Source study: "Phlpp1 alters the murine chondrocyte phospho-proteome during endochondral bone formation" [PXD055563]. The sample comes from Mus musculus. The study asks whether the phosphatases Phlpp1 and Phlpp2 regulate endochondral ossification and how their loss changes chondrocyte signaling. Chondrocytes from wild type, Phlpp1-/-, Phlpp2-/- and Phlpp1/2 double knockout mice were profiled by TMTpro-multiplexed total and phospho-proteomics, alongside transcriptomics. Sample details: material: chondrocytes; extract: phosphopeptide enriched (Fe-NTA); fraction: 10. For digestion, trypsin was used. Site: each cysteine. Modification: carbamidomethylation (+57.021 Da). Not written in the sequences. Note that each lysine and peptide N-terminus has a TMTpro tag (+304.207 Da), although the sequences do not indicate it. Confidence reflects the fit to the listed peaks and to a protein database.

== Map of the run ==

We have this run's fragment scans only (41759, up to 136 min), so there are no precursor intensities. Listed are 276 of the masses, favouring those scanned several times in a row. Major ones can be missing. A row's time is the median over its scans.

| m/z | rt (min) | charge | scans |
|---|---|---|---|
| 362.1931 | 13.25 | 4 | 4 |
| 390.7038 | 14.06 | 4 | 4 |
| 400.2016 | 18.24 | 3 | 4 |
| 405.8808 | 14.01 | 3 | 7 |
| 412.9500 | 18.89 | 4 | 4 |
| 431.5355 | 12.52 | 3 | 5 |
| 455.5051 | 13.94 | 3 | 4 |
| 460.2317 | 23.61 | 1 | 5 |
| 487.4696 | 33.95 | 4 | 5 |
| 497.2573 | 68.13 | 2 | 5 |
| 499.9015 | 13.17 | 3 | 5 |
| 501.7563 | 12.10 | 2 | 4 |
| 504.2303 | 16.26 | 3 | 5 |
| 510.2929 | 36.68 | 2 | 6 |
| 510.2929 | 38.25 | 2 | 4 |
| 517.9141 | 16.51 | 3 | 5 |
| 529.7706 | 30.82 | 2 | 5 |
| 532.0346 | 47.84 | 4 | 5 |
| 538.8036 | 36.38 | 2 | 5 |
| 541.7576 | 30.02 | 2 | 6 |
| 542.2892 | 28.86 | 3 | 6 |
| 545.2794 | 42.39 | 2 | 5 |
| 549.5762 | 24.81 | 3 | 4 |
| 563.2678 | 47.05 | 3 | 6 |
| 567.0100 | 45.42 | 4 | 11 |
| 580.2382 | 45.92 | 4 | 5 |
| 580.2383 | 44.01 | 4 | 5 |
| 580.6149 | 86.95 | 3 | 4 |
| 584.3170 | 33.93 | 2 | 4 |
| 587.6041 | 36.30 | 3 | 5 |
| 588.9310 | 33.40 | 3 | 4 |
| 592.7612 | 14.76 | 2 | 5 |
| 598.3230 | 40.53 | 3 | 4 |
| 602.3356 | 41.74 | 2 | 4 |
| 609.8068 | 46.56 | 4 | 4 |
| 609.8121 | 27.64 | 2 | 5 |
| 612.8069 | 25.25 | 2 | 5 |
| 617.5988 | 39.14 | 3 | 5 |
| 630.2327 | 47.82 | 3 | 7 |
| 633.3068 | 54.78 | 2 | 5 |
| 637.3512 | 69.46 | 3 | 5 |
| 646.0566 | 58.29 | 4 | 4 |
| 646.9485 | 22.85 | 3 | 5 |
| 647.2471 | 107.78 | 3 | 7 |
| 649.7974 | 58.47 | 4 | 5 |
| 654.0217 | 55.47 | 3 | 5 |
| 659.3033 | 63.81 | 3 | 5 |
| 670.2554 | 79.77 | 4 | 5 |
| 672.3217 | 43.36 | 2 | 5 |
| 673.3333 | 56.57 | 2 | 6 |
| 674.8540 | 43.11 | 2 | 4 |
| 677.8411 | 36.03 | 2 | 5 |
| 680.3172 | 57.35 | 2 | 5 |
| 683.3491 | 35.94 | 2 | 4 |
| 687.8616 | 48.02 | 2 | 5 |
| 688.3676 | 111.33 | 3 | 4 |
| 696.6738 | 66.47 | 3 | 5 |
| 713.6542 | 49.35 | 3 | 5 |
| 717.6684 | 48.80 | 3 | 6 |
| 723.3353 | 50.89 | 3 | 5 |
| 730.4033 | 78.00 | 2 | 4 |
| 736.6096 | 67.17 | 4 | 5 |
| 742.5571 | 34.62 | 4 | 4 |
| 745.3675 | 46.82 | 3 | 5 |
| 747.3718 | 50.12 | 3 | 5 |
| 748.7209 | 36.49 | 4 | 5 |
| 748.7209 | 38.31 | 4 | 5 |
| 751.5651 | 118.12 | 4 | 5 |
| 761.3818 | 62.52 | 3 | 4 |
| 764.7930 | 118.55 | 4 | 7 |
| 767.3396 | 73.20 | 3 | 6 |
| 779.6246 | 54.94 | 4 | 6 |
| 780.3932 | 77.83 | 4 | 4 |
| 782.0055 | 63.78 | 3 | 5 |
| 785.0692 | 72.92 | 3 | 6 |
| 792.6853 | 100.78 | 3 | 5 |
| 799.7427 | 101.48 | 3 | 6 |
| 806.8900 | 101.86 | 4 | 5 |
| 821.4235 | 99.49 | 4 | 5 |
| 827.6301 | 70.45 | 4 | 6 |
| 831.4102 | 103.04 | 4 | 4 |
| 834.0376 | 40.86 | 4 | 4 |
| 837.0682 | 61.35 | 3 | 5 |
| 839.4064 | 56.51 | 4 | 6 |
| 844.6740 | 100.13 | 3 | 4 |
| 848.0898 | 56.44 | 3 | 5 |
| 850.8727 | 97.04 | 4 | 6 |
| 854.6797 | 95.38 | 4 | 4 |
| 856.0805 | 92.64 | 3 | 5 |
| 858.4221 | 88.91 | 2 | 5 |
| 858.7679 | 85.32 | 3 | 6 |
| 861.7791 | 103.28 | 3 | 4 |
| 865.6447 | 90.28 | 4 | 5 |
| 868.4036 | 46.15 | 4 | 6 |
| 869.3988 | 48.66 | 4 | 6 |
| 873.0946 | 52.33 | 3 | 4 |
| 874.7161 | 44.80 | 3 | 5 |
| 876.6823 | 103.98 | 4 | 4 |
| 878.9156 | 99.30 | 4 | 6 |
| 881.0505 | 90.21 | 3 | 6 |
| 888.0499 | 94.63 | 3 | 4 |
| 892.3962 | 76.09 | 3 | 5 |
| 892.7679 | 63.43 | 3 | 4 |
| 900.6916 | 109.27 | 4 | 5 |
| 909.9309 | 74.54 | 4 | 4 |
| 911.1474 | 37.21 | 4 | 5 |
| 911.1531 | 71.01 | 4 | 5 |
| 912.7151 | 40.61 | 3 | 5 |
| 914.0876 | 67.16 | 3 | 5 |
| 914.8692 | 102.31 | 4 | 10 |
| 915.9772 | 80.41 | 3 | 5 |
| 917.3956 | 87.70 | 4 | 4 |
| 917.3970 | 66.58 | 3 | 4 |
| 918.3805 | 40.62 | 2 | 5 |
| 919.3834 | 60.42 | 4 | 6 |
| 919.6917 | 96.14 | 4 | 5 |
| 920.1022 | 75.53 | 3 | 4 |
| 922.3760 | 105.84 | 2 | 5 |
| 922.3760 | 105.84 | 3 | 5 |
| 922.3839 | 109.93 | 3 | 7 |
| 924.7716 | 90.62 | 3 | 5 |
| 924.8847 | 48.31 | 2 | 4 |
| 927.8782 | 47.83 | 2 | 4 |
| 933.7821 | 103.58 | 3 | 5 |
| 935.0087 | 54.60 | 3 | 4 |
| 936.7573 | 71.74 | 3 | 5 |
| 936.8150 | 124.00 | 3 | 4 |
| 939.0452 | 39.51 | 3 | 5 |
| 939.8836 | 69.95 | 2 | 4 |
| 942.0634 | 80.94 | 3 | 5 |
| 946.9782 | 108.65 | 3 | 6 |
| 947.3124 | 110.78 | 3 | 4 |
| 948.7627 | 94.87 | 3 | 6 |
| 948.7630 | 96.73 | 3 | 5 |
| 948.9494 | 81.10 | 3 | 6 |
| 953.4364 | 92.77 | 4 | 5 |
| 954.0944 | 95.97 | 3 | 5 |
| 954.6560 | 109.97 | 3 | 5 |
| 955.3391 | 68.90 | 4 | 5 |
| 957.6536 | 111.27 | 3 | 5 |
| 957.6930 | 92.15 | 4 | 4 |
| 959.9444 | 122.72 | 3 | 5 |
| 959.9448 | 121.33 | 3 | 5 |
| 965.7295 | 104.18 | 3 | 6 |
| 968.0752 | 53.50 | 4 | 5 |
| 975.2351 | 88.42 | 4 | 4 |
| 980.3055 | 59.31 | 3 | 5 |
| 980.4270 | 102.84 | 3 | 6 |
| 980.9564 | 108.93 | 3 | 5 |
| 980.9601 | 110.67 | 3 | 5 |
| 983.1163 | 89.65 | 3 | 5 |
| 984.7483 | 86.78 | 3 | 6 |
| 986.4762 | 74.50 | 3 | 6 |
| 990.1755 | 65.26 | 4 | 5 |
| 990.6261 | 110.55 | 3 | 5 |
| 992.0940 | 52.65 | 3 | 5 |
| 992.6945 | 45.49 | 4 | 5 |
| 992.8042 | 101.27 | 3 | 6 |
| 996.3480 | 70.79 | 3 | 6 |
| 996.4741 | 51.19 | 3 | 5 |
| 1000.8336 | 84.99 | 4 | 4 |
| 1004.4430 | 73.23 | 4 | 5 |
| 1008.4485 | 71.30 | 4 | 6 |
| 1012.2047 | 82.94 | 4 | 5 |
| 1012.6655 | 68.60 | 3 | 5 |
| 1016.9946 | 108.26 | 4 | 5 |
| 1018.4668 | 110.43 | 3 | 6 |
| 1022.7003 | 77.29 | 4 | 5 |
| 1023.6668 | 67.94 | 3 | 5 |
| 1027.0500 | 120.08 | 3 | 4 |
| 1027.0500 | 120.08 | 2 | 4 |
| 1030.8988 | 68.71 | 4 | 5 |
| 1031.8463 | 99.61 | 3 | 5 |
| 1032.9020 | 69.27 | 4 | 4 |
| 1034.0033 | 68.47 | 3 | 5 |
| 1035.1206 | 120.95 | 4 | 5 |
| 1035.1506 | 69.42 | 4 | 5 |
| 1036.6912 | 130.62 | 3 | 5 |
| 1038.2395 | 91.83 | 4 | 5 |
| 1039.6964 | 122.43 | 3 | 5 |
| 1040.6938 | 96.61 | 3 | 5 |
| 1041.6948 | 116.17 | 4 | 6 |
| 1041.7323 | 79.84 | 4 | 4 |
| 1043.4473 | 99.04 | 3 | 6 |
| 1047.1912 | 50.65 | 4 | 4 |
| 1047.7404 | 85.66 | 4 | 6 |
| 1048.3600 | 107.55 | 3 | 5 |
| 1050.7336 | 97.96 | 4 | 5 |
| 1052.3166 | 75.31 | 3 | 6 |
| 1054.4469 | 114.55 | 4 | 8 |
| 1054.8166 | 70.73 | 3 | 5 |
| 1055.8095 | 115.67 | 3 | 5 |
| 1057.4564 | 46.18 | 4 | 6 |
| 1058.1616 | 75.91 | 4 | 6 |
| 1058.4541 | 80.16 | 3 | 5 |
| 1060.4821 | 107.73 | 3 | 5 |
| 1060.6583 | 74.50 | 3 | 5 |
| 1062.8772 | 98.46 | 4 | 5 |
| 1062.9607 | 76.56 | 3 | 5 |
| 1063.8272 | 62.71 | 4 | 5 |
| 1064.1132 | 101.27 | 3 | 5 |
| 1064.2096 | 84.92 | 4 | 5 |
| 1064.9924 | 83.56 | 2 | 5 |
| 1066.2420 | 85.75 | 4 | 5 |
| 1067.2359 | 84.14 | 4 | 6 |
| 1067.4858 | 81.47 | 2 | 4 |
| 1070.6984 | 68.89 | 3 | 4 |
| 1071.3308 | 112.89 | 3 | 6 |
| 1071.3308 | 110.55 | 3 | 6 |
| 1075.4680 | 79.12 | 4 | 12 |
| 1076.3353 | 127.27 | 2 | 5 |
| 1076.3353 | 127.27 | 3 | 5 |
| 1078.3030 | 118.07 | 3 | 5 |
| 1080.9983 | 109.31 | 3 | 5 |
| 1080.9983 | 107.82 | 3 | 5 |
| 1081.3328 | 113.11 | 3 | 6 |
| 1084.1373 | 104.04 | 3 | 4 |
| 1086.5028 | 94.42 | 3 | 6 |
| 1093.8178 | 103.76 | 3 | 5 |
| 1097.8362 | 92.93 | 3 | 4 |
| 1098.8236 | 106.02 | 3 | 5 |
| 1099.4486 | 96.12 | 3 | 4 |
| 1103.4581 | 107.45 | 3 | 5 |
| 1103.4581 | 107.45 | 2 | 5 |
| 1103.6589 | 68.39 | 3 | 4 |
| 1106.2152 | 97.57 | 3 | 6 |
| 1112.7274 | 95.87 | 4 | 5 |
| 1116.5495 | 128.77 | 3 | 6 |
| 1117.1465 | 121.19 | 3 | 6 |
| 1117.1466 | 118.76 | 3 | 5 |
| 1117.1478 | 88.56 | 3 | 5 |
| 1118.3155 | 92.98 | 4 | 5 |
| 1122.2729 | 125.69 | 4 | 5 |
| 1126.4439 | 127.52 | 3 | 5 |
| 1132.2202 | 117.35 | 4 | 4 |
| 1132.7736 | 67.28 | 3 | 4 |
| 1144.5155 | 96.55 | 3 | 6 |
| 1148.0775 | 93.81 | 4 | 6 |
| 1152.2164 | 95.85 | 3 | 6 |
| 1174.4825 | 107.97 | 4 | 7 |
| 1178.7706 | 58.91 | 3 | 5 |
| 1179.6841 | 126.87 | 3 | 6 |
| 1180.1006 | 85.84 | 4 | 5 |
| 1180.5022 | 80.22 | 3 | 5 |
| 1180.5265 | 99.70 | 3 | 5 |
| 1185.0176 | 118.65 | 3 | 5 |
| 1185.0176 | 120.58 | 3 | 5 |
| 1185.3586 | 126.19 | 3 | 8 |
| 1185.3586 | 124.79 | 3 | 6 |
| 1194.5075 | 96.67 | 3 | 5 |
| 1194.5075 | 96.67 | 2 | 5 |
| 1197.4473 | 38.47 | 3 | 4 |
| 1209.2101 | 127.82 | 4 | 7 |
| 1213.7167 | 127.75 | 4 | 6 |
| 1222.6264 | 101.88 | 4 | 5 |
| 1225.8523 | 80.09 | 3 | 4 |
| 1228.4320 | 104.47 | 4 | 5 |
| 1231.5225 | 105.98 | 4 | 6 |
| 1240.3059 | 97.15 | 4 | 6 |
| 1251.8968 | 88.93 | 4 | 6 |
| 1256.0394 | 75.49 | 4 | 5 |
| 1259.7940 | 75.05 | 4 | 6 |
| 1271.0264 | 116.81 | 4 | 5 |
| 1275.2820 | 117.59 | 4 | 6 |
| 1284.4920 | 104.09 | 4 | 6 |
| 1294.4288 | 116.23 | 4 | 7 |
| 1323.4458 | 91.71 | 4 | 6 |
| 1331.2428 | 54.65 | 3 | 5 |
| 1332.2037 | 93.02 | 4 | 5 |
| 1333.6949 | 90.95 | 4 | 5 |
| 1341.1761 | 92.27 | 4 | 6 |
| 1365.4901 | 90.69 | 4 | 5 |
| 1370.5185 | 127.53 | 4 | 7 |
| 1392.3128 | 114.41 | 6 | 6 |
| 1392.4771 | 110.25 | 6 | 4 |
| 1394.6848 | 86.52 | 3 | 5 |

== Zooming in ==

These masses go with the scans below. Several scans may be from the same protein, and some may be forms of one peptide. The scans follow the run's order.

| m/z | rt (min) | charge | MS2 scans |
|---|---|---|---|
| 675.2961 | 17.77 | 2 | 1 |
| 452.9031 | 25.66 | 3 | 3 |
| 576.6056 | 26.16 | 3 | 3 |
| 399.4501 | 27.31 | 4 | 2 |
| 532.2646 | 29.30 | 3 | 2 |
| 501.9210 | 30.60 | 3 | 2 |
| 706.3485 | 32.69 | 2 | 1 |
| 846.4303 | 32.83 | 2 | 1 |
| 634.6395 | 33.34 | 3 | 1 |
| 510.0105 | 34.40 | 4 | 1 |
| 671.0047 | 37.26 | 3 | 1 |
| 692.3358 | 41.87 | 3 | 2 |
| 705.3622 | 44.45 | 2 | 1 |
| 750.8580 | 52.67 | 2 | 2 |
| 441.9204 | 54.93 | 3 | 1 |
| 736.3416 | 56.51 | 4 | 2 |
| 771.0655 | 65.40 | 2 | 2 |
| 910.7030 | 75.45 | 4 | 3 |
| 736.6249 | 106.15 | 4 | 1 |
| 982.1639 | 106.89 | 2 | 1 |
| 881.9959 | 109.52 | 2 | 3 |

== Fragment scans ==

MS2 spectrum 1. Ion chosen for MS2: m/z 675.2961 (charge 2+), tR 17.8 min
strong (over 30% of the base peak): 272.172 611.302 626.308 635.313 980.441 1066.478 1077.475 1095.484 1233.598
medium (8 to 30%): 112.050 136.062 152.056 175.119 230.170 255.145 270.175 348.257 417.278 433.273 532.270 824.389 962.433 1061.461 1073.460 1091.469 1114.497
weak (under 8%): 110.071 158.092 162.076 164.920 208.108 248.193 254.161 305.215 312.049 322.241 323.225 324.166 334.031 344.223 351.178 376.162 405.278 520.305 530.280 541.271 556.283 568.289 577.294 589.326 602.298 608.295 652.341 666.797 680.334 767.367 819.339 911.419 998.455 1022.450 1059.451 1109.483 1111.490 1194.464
Explained peaks:
mz,ion
175.12,y1
272.17,y2
433.27,b1
520.31,b2
680.33,b3
767.37,b4
824.39,b5
911.42,b6
158.09,y1-NH3
254.16,y2-H2O
255.15,y2-NH3
819.34,y8-H3PO4
980.44,b7-H3PO4
405.28,a1
652.34,a3
626.31,precursor-H3PO4²⁺
305.22,intact tag
First choice: QSCSGSS(ph)PR (secure)
Protein: Serine/arginine repetitive matrix protein 2 (Srrm2, Q8BTI8)

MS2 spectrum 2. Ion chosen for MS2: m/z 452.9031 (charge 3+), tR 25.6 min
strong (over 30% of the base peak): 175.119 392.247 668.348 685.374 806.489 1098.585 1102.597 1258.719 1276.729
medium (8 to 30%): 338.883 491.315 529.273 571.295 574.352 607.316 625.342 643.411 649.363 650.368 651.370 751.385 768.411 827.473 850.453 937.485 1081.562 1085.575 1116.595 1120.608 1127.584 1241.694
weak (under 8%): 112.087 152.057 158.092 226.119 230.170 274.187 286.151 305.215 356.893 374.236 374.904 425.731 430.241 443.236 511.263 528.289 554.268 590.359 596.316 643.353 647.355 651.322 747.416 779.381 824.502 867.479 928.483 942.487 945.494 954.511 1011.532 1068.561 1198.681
Explained peaks:
mz,ion
175.12,y1
685.37,y5
392.25,b1
491.32,b2
158.09,y1-NH3
286.15,y2-H2O
443.24,y3-NH3
571.30,y4-NH3
668.35,y5-NH3
768.41,y6-H3PO4
867.48,y7-H3PO4
574.35,b3-H3PO4
751.39,b4-H2O
511.26,internal-PQRE
112.09,Imm-R-NH3
305.22,intact tag
First choice: SVT(ph)PQRER (secure)
Protein: Serine/arginine repetitive matrix protein 2 (Srrm2, Q8BTI8)

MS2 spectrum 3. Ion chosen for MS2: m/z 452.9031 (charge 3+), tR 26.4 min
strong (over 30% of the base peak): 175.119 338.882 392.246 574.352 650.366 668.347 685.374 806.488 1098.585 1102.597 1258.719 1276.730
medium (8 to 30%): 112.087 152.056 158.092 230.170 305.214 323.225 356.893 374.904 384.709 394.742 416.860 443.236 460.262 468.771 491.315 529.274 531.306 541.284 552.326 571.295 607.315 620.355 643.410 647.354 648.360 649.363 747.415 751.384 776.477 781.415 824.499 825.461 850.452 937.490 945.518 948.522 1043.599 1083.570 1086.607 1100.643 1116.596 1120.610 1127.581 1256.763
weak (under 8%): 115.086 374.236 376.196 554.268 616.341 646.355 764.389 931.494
Same precursor as scan 2. Recurring here: scan 2's b1, b2, y1 and y5.
Explained peaks:
mz,ion
175.12,y1
460.26,y3
685.37,y5
392.25,b1
491.32,b2
158.09,y1-NH3
443.24,y3-NH3
571.30,y4-NH3
668.35,y5-NH3
384.71,y6-H3PO4²⁺
574.35,b3-H3PO4
112.09,Imm-R-NH3
305.21,intact tag
First choice: SVT(ph)PQRER (secure)
Protein: Serine/arginine repetitive matrix protein 2 (Srrm2, Q8BTI8)

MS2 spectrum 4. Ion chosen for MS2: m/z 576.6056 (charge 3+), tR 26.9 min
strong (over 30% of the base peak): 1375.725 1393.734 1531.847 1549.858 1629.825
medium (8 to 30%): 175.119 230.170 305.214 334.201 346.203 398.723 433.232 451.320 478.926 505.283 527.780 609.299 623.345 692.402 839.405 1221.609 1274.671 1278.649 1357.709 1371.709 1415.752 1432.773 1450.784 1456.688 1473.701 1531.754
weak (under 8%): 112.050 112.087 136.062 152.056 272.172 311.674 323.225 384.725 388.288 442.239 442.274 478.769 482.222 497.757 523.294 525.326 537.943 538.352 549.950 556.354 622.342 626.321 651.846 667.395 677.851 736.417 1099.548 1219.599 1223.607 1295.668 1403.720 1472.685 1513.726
Explained peaks:
mz,ion
451.32,y1
482.22,y5²⁺
442.27,b1
736.42,y4-H3PO4
433.23,y5-H3PO4²⁺
667.40,b3-H3PO4
334.20,b3-H3PO4²⁺
398.72,b4-H3PO4²⁺
442.24,b5-H3PO4²⁺
112.09,Imm-R-NH3
305.21,intact tag
First choice: HRS(ph)ESES(ph)K (uncertain) / HRS(ph)ES(ph)ESK (uncertain)
Protein: Serine/arginine repetitive matrix protein 2 (Srrm2, Q8BTI8)

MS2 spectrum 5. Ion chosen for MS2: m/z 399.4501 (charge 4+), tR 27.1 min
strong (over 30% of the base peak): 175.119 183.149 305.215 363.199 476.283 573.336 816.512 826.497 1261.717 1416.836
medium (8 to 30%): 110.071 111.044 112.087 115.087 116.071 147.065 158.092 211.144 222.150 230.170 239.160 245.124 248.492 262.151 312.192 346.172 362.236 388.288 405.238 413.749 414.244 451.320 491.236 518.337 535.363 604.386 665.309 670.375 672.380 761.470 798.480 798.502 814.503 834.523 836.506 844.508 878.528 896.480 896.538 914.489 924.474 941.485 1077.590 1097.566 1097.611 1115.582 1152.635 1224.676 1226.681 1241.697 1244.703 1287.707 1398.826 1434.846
Explained peaks:
mz,ion
175.12,y1
262.15,y2
363.20,y3
476.28,y4
573.34,y5
362.24,b1
518.34,b2
158.09,y1-NH3
245.12,y2-NH3
346.17,y3-NH3
924.47,b5-H3PO4
312.19,internal-PLT
112.09,Imm-R-NH3
305.22,intact tag
First choice: GRS(ph)RT(ph)PLTSR (secure)
Protein: Serine/arginine repetitive matrix protein 2 (Srrm2, Q8BTI8)

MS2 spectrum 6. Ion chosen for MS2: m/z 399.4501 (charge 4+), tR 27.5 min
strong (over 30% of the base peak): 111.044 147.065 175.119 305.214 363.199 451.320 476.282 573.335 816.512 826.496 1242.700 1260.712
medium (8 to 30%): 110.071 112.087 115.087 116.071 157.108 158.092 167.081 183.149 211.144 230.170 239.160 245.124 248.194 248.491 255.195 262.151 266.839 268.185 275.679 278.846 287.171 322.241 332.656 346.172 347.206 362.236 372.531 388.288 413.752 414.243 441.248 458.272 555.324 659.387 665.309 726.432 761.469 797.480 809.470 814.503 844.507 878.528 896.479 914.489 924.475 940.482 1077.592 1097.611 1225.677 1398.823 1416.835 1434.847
The same precursor as scan 5 and at about the same time. Shared peaks include that scan's b1, y1, y2, y3, y4 and y5.
Explained peaks:
mz,ion
175.12,y1
262.15,y2
363.20,y3
476.28,y4
573.34,y5
287.17,y5²⁺
362.24,b1
157.11,y1-H2O
158.09,y1-NH3
245.12,y2-NH3
346.17,y3-NH3
458.27,y4-H2O
555.32,y5-H2O
924.48,b5-H3PO4
112.09,Imm-R-NH3
305.21,intact tag
First choice: GRS(ph)RT(ph)PLTSR (secure)
Protein: Serine/arginine repetitive matrix protein 2 (Srrm2, Q8BTI8)

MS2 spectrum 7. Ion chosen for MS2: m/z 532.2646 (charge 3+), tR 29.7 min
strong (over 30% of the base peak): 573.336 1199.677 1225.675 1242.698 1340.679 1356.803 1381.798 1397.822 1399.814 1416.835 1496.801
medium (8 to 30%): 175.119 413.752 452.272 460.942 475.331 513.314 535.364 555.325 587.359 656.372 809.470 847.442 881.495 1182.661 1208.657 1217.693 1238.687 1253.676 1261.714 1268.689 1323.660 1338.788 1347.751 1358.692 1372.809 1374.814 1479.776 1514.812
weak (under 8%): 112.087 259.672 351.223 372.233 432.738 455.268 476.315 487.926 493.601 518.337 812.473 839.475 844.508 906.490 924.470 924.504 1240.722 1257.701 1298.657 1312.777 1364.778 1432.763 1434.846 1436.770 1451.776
Same neutral mass as scan 5, at another charge, but 3 min later. The peaks in common include scan 5's b2, y1 and y5.
Explained peaks:
mz,ion
175.12,y1
573.34,y5
518.34,b2
259.67,b2²⁺
555.33,y5-H2O
656.37,y6-H3PO4
812.47,y7-H3PO4
587.36,b3-H3PO4
372.23,b4-H3PO4²⁺
924.47,b5-H3PO4
112.09,Imm-R-NH3
First choice: GRS(ph)RT(ph)PLTSR (probable)
Protein: Serine/arginine repetitive matrix protein 2 (Srrm2, Q8BTI8)

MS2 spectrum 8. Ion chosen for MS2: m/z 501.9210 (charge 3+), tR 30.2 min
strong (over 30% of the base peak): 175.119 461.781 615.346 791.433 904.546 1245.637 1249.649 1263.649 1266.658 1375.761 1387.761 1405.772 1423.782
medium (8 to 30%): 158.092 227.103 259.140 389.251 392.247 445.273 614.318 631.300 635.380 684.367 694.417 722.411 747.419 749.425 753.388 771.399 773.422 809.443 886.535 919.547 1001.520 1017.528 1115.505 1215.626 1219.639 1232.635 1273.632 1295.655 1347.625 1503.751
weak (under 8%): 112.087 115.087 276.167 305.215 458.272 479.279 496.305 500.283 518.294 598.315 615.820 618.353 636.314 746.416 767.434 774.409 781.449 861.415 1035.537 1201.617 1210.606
Explained peaks:
mz,ion
175.12,y1
276.17,y2
389.25,y3
518.29,y4
615.35,y5
392.25,b1
479.28,b2
635.38,b3
722.41,b4
1115.51,b7
158.09,y1-NH3
259.14,y2-NH3
500.28,y4-H2O
598.32,y5-NH3
684.37,y6-H3PO4
771.40,y7-H3PO4
618.35,b3-NH3
791.43,b5-H3PO4
1017.53,b7-H3PO4
694.42,a4
1503.75,precursor
112.09,Imm-R-NH3
305.22,intact tag
First choice: SSRSS(ph)PELTR (secure)
Protein: Serine/arginine repetitive matrix protein 2 (Srrm2, Q8BTI8)

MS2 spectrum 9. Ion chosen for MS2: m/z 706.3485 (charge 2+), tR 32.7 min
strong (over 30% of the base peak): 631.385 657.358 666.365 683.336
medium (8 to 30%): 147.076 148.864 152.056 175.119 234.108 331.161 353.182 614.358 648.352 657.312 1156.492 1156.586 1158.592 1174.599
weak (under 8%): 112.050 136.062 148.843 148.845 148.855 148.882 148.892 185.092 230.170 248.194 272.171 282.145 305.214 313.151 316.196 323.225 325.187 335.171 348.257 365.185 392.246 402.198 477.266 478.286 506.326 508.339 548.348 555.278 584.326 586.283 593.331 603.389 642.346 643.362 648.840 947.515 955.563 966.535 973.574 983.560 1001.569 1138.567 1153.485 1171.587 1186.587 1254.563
Explained peaks:
mz,ion
147.08,y1
234.11,y2
331.16,y3
402.20,y4
586.28,y6
683.34,y7
392.25,b1
548.35,b2
313.15,y3-H2O
631.39,b3-H3PO4
983.56,b7-H3PO4
584.33,b9-H3PO4²⁺
657.36,precursor-H3PO4²⁺
185.09,internal-PS
282.15,internal-PPS
353.18,internal-PPSA
305.21,intact tag
First choice: SRT(ph)PPSAPSQ (secure)
Protein: Serine/arginine repetitive matrix protein 2 (Srrm2, Q8BTI8)

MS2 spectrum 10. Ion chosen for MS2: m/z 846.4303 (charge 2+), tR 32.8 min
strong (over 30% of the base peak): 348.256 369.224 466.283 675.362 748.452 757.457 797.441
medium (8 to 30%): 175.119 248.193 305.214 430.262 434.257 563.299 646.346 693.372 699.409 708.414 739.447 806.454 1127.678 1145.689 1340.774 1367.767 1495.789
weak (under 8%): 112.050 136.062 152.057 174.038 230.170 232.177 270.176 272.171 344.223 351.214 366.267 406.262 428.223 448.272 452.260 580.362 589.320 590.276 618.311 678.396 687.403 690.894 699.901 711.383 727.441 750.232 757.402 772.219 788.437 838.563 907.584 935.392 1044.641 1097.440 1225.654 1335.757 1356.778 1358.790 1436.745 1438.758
Explained peaks:
mz,ion
175.12,y1
272.17,y2
369.22,y3
406.26,b1
838.56,b2
351.21,y3-H2O
452.26,y4-H3PO4
589.32,y5-H3PO4
907.58,b3-H3PO4
1044.64,b4-H3PO4
563.30,b4-NH3²⁺
1225.65,b5-H3PO4
797.44,precursor-H3PO4²⁺
305.21,intact tag
First choice: TKS(ph)HT(ph)PPR (secure)
Protein: Serine/arginine repetitive matrix protein 2 (Srrm2, Q8BTI8)

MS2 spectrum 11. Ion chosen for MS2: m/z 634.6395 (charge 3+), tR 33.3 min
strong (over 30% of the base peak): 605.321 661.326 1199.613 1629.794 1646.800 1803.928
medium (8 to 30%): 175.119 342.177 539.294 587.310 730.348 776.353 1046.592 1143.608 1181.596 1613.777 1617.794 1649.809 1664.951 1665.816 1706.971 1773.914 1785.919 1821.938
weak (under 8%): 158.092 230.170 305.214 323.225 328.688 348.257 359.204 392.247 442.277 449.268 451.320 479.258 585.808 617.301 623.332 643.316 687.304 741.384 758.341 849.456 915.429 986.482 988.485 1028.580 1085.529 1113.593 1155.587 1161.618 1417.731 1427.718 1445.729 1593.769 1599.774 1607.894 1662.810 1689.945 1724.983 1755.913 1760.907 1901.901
Explained peaks:
mz,ion
175.12,y1
359.20,y3
661.33,y7
776.35,y8
1199.61,y12
392.25,b1
449.27,b2
158.09,y1-NH3
342.18,y3-NH3
643.32,y7-H2O
758.34,y8-H2O
915.43,y9-NH3
1085.53,y11-NH3
1181.60,y12-H2O
605.32,b4-H3PO4
1028.58,b8-H3PO4
1143.61,b9-H3PO4
1445.73,b13-H3PO4
1901.90,precursor
539.29,internal-PGLRD
305.21,intact tag
First choice: SGSS(ph)PGLRDGSGTPSR (favoured) / SGS(ph)SPGLRDGSGTPSR (outside chance)
Protein: Serine/arginine repetitive matrix protein 2 (Srrm2, Q8BTI8)

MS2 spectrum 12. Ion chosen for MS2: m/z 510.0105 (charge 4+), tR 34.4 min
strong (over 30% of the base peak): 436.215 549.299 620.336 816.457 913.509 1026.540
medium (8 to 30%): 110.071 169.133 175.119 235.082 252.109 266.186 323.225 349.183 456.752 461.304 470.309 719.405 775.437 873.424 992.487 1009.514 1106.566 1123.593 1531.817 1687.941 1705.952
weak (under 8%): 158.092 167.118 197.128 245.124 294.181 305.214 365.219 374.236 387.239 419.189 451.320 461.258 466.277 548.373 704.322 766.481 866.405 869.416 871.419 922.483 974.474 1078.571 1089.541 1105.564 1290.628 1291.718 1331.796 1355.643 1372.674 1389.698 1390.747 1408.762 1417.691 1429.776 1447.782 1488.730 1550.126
Explained peaks:
mz,ion
175.12,y1
349.18,y3
436.22,y4
549.30,y5
620.34,y6
719.41,y7
816.46,y8
913.51,y9
1417.69,b10
1488.73,b11
158.09,y1-NH3
245.12,y2-NH3
419.19,y4-NH3
1026.54,b7-H3PO4
1123.59,b8-H3PO4
1390.75,b11-H3PO4
1389.70,a10
169.13,internal-PV-CO
197.13,internal-PV
294.18,internal-PPV
365.22,internal-PPVA
110.07,Imm-H
305.21,intact tag
First choice: NHS(ph)GSRTPPVALSSSR (uncertain) / NHSGSRT(ph)PPVALSSSR (outside chance) / NHSGS(ph)RTPPVALSSSR (outside chance)
Protein: Serine/arginine repetitive matrix protein 2 (Srrm2, Q8BTI8)

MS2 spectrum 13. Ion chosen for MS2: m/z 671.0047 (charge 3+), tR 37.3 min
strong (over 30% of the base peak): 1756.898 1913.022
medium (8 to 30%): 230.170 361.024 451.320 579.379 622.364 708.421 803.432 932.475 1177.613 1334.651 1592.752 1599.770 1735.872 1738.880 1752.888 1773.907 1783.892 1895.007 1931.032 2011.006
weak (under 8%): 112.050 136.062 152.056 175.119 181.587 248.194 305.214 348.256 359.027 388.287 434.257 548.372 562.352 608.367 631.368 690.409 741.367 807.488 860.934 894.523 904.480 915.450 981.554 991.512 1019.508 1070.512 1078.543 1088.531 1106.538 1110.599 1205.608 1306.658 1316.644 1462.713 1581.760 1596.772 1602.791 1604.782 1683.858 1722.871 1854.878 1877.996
Explained peaks:
mz,ion
451.32,y1
579.38,y2
708.42,y3
807.49,y4
894.52,y5
981.55,y6
1110.60,y7
434.26,b1
690.41,y3-H2O
803.43,b5-H3PO4
932.48,b6-H3PO4
1019.51,b7-H3PO4
1106.54,b8-H3PO4
1205.61,b9-H3PO4
1334.65,b10-H3PO4
1462.71,b11-H3PO4
2011.01,precursor
305.21,intact tag
First choice: ERSGS(ph)ESSVEQK (uncertain) / ERS(ph)GSESSVEQK (uncertain)
Protein: Serine/arginine repetitive matrix protein 2 (Srrm2, Q8BTI8)

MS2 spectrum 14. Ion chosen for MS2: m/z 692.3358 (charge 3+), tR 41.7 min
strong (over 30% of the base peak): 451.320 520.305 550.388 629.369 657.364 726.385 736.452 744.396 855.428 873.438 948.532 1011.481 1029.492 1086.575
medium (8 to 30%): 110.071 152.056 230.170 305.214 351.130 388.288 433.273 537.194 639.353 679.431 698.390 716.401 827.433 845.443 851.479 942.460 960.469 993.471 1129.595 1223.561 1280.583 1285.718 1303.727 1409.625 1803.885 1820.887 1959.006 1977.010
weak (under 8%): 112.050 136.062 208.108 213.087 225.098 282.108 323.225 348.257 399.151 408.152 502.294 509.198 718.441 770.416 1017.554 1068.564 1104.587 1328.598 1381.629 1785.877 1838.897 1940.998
Explained peaks:
mz,ion
451.32,y1
550.39,y2
679.43,y3
736.45,y4
851.48,y5
948.53,y6
433.27,b1
520.31,b2
657.36,b3
744.40,b4
873.44,b5
960.47,b6
718.44,y4-H2O
1017.55,y7-H3PO4
1104.59,y8-H3PO4
502.29,b2-H2O
639.35,b3-H2O
726.39,b4-H2O
855.43,b5-H2O
942.46,b6-H2O
1029.49,b7-H3PO4
629.37,a3
716.40,a4
845.44,a5
213.09,internal-PD
225.10,internal-SH
399.15,internal-PDGE
110.07,Imm-H
305.21,intact tag
First choice: QSHSESS(ph)PDGEVK (secure)
Protein: Serine/arginine repetitive matrix protein 2 (Srrm2, Q8BTI8)

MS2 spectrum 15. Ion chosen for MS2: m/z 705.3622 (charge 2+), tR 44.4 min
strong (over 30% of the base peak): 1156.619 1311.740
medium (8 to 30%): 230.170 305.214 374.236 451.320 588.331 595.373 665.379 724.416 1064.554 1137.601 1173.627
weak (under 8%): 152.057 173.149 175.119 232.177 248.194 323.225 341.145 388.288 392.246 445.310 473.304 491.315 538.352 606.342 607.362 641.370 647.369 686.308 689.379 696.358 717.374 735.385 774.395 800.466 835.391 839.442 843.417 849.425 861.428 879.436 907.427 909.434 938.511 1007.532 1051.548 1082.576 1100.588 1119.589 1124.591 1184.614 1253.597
Explained peaks:
mz,ion
451.32,y1
538.35,y2
595.37,y3
724.42,y4
839.44,y5
938.51,y6
686.31,b3
473.30,b2-H3PO4
588.33,b3-H3PO4
717.37,b4-H3PO4
774.40,b5-H3PO4
861.43,b6-H3PO4
696.36,precursor-H2O²⁺
305.21,intact tag
First choice: S(ph)VDEGSK (secure)
Protein: USP6 N-terminal-like protein (Usp6nl, Q80XC3) (or a close relative)

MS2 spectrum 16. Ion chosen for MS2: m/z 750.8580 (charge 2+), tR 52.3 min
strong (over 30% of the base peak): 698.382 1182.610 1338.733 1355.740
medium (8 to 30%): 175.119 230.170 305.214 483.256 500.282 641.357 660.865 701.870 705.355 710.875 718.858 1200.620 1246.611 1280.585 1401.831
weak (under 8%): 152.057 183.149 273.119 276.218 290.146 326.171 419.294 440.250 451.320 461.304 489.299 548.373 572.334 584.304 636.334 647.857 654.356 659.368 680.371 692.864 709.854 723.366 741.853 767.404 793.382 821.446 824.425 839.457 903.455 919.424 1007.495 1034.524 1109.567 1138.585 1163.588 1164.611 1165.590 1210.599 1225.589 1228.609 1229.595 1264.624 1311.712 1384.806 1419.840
Explained peaks:
mz,ion
175.12,y1
290.15,y2
500.28,y4
698.38,y6
489.30,b2
636.33,b3
273.12,y2-NH3
483.26,y4-NH3
584.30,y5-NH3
680.37,y6-H2O
767.40,y7-H3PO4
572.33,b3-CH4SO
705.36,b4-H3PO4
903.46,b6-H3PO4
1228.61,b9-H3PO4
461.30,a2
701.87,precursor-H3PO4²⁺
718.86,precursor-CH4SO²⁺
741.85,precursor-H2O²⁺
326.17,internal-PLD
305.21,intact tag
First choice: PSM(ox)S(ph)PTPLDR (secure)
Protein: Serine/arginine repetitive matrix protein 2 (Srrm2, Q8BTI8)

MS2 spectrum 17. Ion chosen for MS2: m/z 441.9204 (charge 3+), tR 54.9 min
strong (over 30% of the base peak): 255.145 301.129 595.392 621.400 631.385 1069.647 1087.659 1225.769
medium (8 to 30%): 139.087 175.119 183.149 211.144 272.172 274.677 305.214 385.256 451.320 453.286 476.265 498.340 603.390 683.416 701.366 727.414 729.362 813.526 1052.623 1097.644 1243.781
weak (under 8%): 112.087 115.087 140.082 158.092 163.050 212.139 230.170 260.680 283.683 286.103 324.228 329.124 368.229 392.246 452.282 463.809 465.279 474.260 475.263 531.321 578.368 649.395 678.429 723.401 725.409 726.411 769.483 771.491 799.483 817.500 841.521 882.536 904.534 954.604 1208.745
Explained peaks:
mz,ion
175.12,y1
272.17,y2
385.26,y3
498.34,y4
595.39,y5
392.25,b1
274.68,b2²⁺
729.36,b3
158.09,y1-NH3
255.15,y2-NH3
368.23,y3-NH3
578.37,y5-NH3
678.43,y6-H3PO4
531.32,b2-NH3
631.39,b3-H3PO4
841.52,b5-H3PO4
954.60,b6-H3PO4
701.37,a3
324.23,internal-PLL
112.09,Imm-R-NH3
305.21,intact tag
First choice: SRT(ph)PLLPR (secure)
Protein: Serine/arginine repetitive matrix protein 2 (Srrm2, Q8BTI8)

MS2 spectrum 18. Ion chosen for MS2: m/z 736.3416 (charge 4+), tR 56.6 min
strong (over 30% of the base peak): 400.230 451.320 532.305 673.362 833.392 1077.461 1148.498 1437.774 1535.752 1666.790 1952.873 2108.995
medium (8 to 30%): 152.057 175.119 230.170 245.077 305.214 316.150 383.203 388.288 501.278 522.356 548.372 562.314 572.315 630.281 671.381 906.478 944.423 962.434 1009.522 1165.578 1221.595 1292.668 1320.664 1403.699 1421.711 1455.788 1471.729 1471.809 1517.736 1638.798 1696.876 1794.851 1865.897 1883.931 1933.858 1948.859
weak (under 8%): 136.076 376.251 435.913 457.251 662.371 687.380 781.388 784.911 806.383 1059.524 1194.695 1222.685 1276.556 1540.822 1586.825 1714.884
Explained peaks:
mz,ion
175.12,y1
400.23,y3
501.28,y4
572.32,y5
673.36,y6
833.39,y7
962.43,y8
1077.46,y9
1148.50,y10
1276.56,y11
630.28,b3
1221.60,b9
1320.66,b10
1421.71,b11
1535.75,b12
1666.79,b13
1794.85,b14
1865.90,b15
383.20,y3-NH3
944.42,y8-H2O
532.31,b3-H3PO4
806.38,b5-H2O
1059.52,b7-H2O
562.31,b9-H3PO4²⁺
1222.69,b10-H3PO4
1403.70,b11-H2O
662.37,b11-H3PO4²⁺
1437.77,b12-H3PO4
1517.74,b12-H2O
784.91,b13-H3PO4²⁺
1696.88,b14-H3PO4
1292.67,a10
1638.80,a13
245.08,internal-DE
305.21,intact tag
First choice: SGT(ph)PPRPGSVTNMQADECTATPQR (probable) / S(ph)GTPPRPGSVTNMQADECTATPQR (outside chance)
Protein: Serine/arginine repetitive matrix protein 2 (Srrm2, Q8BTI8)

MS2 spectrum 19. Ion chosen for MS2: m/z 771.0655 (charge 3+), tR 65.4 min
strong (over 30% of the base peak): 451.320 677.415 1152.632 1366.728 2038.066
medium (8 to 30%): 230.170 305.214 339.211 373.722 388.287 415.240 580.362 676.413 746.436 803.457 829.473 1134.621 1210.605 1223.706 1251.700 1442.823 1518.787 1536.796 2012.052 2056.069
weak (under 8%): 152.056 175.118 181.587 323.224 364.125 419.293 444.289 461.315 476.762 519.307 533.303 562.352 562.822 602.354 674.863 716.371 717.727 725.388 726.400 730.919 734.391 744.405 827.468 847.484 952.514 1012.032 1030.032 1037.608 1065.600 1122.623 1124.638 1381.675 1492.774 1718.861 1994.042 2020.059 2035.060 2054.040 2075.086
Explained peaks:
mz,ion
451.32,y1
580.36,y2
677.42,y3
339.21,y3²⁺
461.32,b1
952.51,b6
476.76,b6²⁺
1065.60,b7
533.30,b7²⁺
1152.63,b8
1251.70,b9
1366.73,b10
734.39,b11²⁺
562.35,y2-H2O
746.44,y4-H3PO4
373.72,y4-H3PO4²⁺
1492.77,y12-H3PO4
1134.62,b8-H2O
674.86,b10-H2O²⁺
725.39,b11-H2O²⁺
1536.80,b12-H3PO4
1037.61,a7
1124.64,a8
1223.71,a9
305.21,intact tag
First choice: RPYGSSLSVDTS(ph)PEK (secure)
Protein: USP6 N-terminal-like protein (Usp6nl, Q80XC3)

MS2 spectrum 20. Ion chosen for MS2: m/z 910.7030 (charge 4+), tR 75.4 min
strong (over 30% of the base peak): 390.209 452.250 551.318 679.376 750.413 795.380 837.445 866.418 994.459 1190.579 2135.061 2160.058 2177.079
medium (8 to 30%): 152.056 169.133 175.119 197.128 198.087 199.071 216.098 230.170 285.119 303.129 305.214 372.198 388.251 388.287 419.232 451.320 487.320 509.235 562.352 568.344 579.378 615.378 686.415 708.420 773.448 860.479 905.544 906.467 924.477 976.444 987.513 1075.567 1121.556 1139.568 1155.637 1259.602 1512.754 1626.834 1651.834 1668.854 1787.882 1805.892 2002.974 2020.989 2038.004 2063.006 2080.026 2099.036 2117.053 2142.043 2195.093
Explained peaks:
mz,ion
175.12,y1
390.21,y3
994.46,y9
1190.58,y11
452.25,b1
551.32,b2
679.38,b3
750.41,b4
837.45,b5
924.48,b6
1139.57,b8
372.20,y3-H2O
976.44,y9-H2O
1259.60,y12-H3PO4
1512.75,y14-H3PO4
1668.85,y15-H3PO4
2080.03,y19-H3PO4
2177.08,y20-H3PO4
487.32,b2-CH4SO
615.38,b3-CH4SO
686.42,b4-CH4SO
773.45,b5-CH4SO
860.48,b6-CH4SO
906.47,b6-H2O
1075.57,b8-CH4SO
1121.56,b8-H2O
169.13,internal-PV-CO
197.13,internal-PV
198.09,internal-SQ-H2O
216.10,internal-SQ
285.12,internal-SSQ-H2O
303.13,internal-SSQ
509.24,internal-PPAQD
305.21,intact tag
First choice: M(ox)VQASSQSLLPPAQDRPRS(ph)PVPSAFSDQSR (secure)
Protein: Serine/arginine repetitive matrix protein 2 (Srrm2, Q8BTI8)

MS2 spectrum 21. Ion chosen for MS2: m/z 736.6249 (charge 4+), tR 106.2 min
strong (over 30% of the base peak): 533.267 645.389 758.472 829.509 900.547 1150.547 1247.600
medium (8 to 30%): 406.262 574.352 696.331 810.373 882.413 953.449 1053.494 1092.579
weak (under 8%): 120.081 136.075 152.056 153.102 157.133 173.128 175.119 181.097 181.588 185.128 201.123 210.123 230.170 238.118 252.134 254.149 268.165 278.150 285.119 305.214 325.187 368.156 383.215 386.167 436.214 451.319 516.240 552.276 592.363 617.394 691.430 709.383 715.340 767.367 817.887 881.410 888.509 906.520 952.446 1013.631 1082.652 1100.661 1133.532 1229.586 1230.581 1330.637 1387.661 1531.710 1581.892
Explained peaks:
mz,ion
175.12,y1
436.21,y4
533.27,y5
696.33,y6
810.37,y7
881.41,y8
952.45,y9
1053.49,y10
1150.55,y11
1247.60,y12
406.26,b1
574.35,b3
645.39,b4
758.47,b5
829.51,b6
900.55,b7
1013.63,b8
1100.66,b9
516.24,y5-NH3
1229.59,y12-H2O
1230.58,y12-NH3
1330.64,y13-H3PO4
1387.66,y14-H3PO4
1531.71,y16-H3PO4
1082.65,b9-H2O
617.39,a4
157.13,internal-AL-CO
173.13,internal-LS-CO
185.13,internal-AL
201.12,internal-LS
552.28,internal-PPTAAN
136.08,Imm-Y
305.21,intact tag
First choice: TPAALAALSLTGSGT(ph)PPTAANYPSSSR (probable) / TPAALAALSLTGS(ph)GTPPTAANYPSSSR (outside chance)
Protein: Serine/arginine repetitive matrix protein 2 (Srrm2, Q8BTI8)

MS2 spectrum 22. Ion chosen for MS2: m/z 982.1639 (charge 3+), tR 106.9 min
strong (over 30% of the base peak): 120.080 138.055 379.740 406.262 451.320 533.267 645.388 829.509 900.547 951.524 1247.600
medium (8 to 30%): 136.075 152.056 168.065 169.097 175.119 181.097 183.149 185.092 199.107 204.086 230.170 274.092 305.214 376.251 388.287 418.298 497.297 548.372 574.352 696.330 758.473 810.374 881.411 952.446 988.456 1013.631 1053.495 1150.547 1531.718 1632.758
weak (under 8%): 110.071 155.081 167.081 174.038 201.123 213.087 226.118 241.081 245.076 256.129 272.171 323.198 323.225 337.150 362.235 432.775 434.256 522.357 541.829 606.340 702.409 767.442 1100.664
Explained peaks:
mz,ion
175.12,y1
533.27,y5
696.33,y6
810.37,y7
881.41,y8
952.45,y9
1053.50,y10
1150.55,y11
1247.60,y12
406.26,b1
574.35,b3
645.39,b4
758.47,b5
829.51,b6
900.55,b7
1013.63,b8
1100.66,b9
1531.72,y16-H3PO4
1632.76,y17-H3PO4
167.08,internal-PS-H2O
169.10,internal-PA
181.10,internal-PT-H2O
185.09,internal-PS
199.11,internal-PT
201.12,internal-LS
136.08,Imm-Y
305.21,intact tag
First choice: TPAALAALSLTGSGT(ph)PPTAANYPSSSR picked at isotope +1 (favoured) / TPAALAALSLTGS(ph)GTPPTAANYPSSSR picked at isotope +1 (outside chance)
Protein: Serine/arginine repetitive matrix protein 2 (Srrm2, Q8BTI8)

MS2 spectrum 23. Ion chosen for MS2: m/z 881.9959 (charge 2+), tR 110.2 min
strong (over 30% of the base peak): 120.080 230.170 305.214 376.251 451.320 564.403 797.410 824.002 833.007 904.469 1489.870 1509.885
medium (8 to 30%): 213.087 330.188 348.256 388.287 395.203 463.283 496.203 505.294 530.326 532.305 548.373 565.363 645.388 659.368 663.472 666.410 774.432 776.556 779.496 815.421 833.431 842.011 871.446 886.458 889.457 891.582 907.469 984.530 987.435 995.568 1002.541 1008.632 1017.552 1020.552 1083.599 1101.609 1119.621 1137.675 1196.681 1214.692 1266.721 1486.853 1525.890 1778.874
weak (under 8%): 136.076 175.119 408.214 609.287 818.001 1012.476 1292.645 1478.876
Explained peaks:
mz,ion
451.32,y1
564.40,y2
663.47,y3
776.56,y4
891.58,y5
376.25,b1
463.28,b2
987.44,b6
532.31,b3-H3PO4
645.39,b4-H3PO4
774.43,b5-H3PO4
889.46,b6-H3PO4
1002.54,b7-H3PO4
1101.61,b8-H3PO4
1214.69,b9-H3PO4
348.26,a1
833.01,precursor-H3PO4²⁺
305.21,intact tag
First choice: ASS(ph)LEDLVLK (secure)
Protein: Superkiller complex protein 2 (Skic2, Q6NZR5)

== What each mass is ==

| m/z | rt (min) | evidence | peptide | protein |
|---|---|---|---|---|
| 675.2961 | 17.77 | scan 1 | QSCSGSS(ph)PR | Srrm2 |
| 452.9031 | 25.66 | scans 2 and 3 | SVT(ph)PQRER | Srrm2 |
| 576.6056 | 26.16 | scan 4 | HRS(ph)ESES(ph)K (site uncertain) | Srrm2 |
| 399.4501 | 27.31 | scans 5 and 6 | GRS(ph)RT(ph)PLTSR | Srrm2 |
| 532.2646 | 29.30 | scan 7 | GRS(ph)RT(ph)PLTSR | Srrm2 |
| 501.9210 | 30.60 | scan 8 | SSRSS(ph)PELTR | Srrm2 |
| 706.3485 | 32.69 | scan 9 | SRT(ph)PPSAPSQ | Srrm2 |
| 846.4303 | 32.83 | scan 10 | TKS(ph)HT(ph)PPR | Srrm2 |
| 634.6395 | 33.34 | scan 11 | SGSS(ph)PGLRDGSGTPSR (site uncertain) | Srrm2 |
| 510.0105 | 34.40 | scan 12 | NHS(ph)GSRTPPVALSSSR (site uncertain) | Srrm2 |
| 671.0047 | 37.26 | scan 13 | ERSGS(ph)ESSVEQK (site uncertain) | Srrm2 |
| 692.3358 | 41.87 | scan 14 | QSHSESS(ph)PDGEVK | Srrm2 |
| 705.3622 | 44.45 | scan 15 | S(ph)VDEGSK | Usp6nl (or a close relative) |
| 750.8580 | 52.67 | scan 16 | PSM(ox)S(ph)PTPLDR | Srrm2 |
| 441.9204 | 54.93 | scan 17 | SRT(ph)PLLPR | Srrm2 |
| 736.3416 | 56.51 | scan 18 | SGT(ph)PPRPGSVTNMQADECTATPQR (site uncertain) | Srrm2 |
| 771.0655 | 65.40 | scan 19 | RPYGSSLSVDTS(ph)PEK | Usp6nl |
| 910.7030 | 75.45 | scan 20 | M(ox)VQASSQSLLPPAQDRPRS(ph)PVPSAFSDQSR | Srrm2 |
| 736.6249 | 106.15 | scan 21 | TPAALAALSLTGSGT(ph)PPTAANYPSSSR (site uncertain) | Srrm2 |
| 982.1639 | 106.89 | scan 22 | TPAALAALSLTGSGT(ph)PPTAANYPSSSR picked at isotope +1 (site uncertain) | Srrm2 |
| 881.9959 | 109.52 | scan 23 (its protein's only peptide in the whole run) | ASS(ph)LEDLVLK | Skic2 (rests on one peptide) |

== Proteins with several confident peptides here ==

- Scans 1, 2, 3, 4, 5, 6, 7, 8, 9, 10, 11, 12, 13, 14, 16, 17, 18, 20, 21 and 22: 16 peptides of Serine/arginine repetitive matrix protein 2 (Srrm2, Q8BTI8). These scans cover residues 218-225, 821-857, 864-872, 1397-1412, 1465-1482, 1636-1643, 1646-1655, 1796-1805, 1984-1991, 2050-2065, 2072-2081, 2254-2280, 2360-2369 and 2386-2415 of its 2703 residues.
- Scans 15 and 19: 2 peptides of USP6 N-terminal-like protein (Usp6nl, Q80XC3). These scans cover residues 433-439 and 658-672 of its 819 residues. 1 of the peptides could also come from a close relative.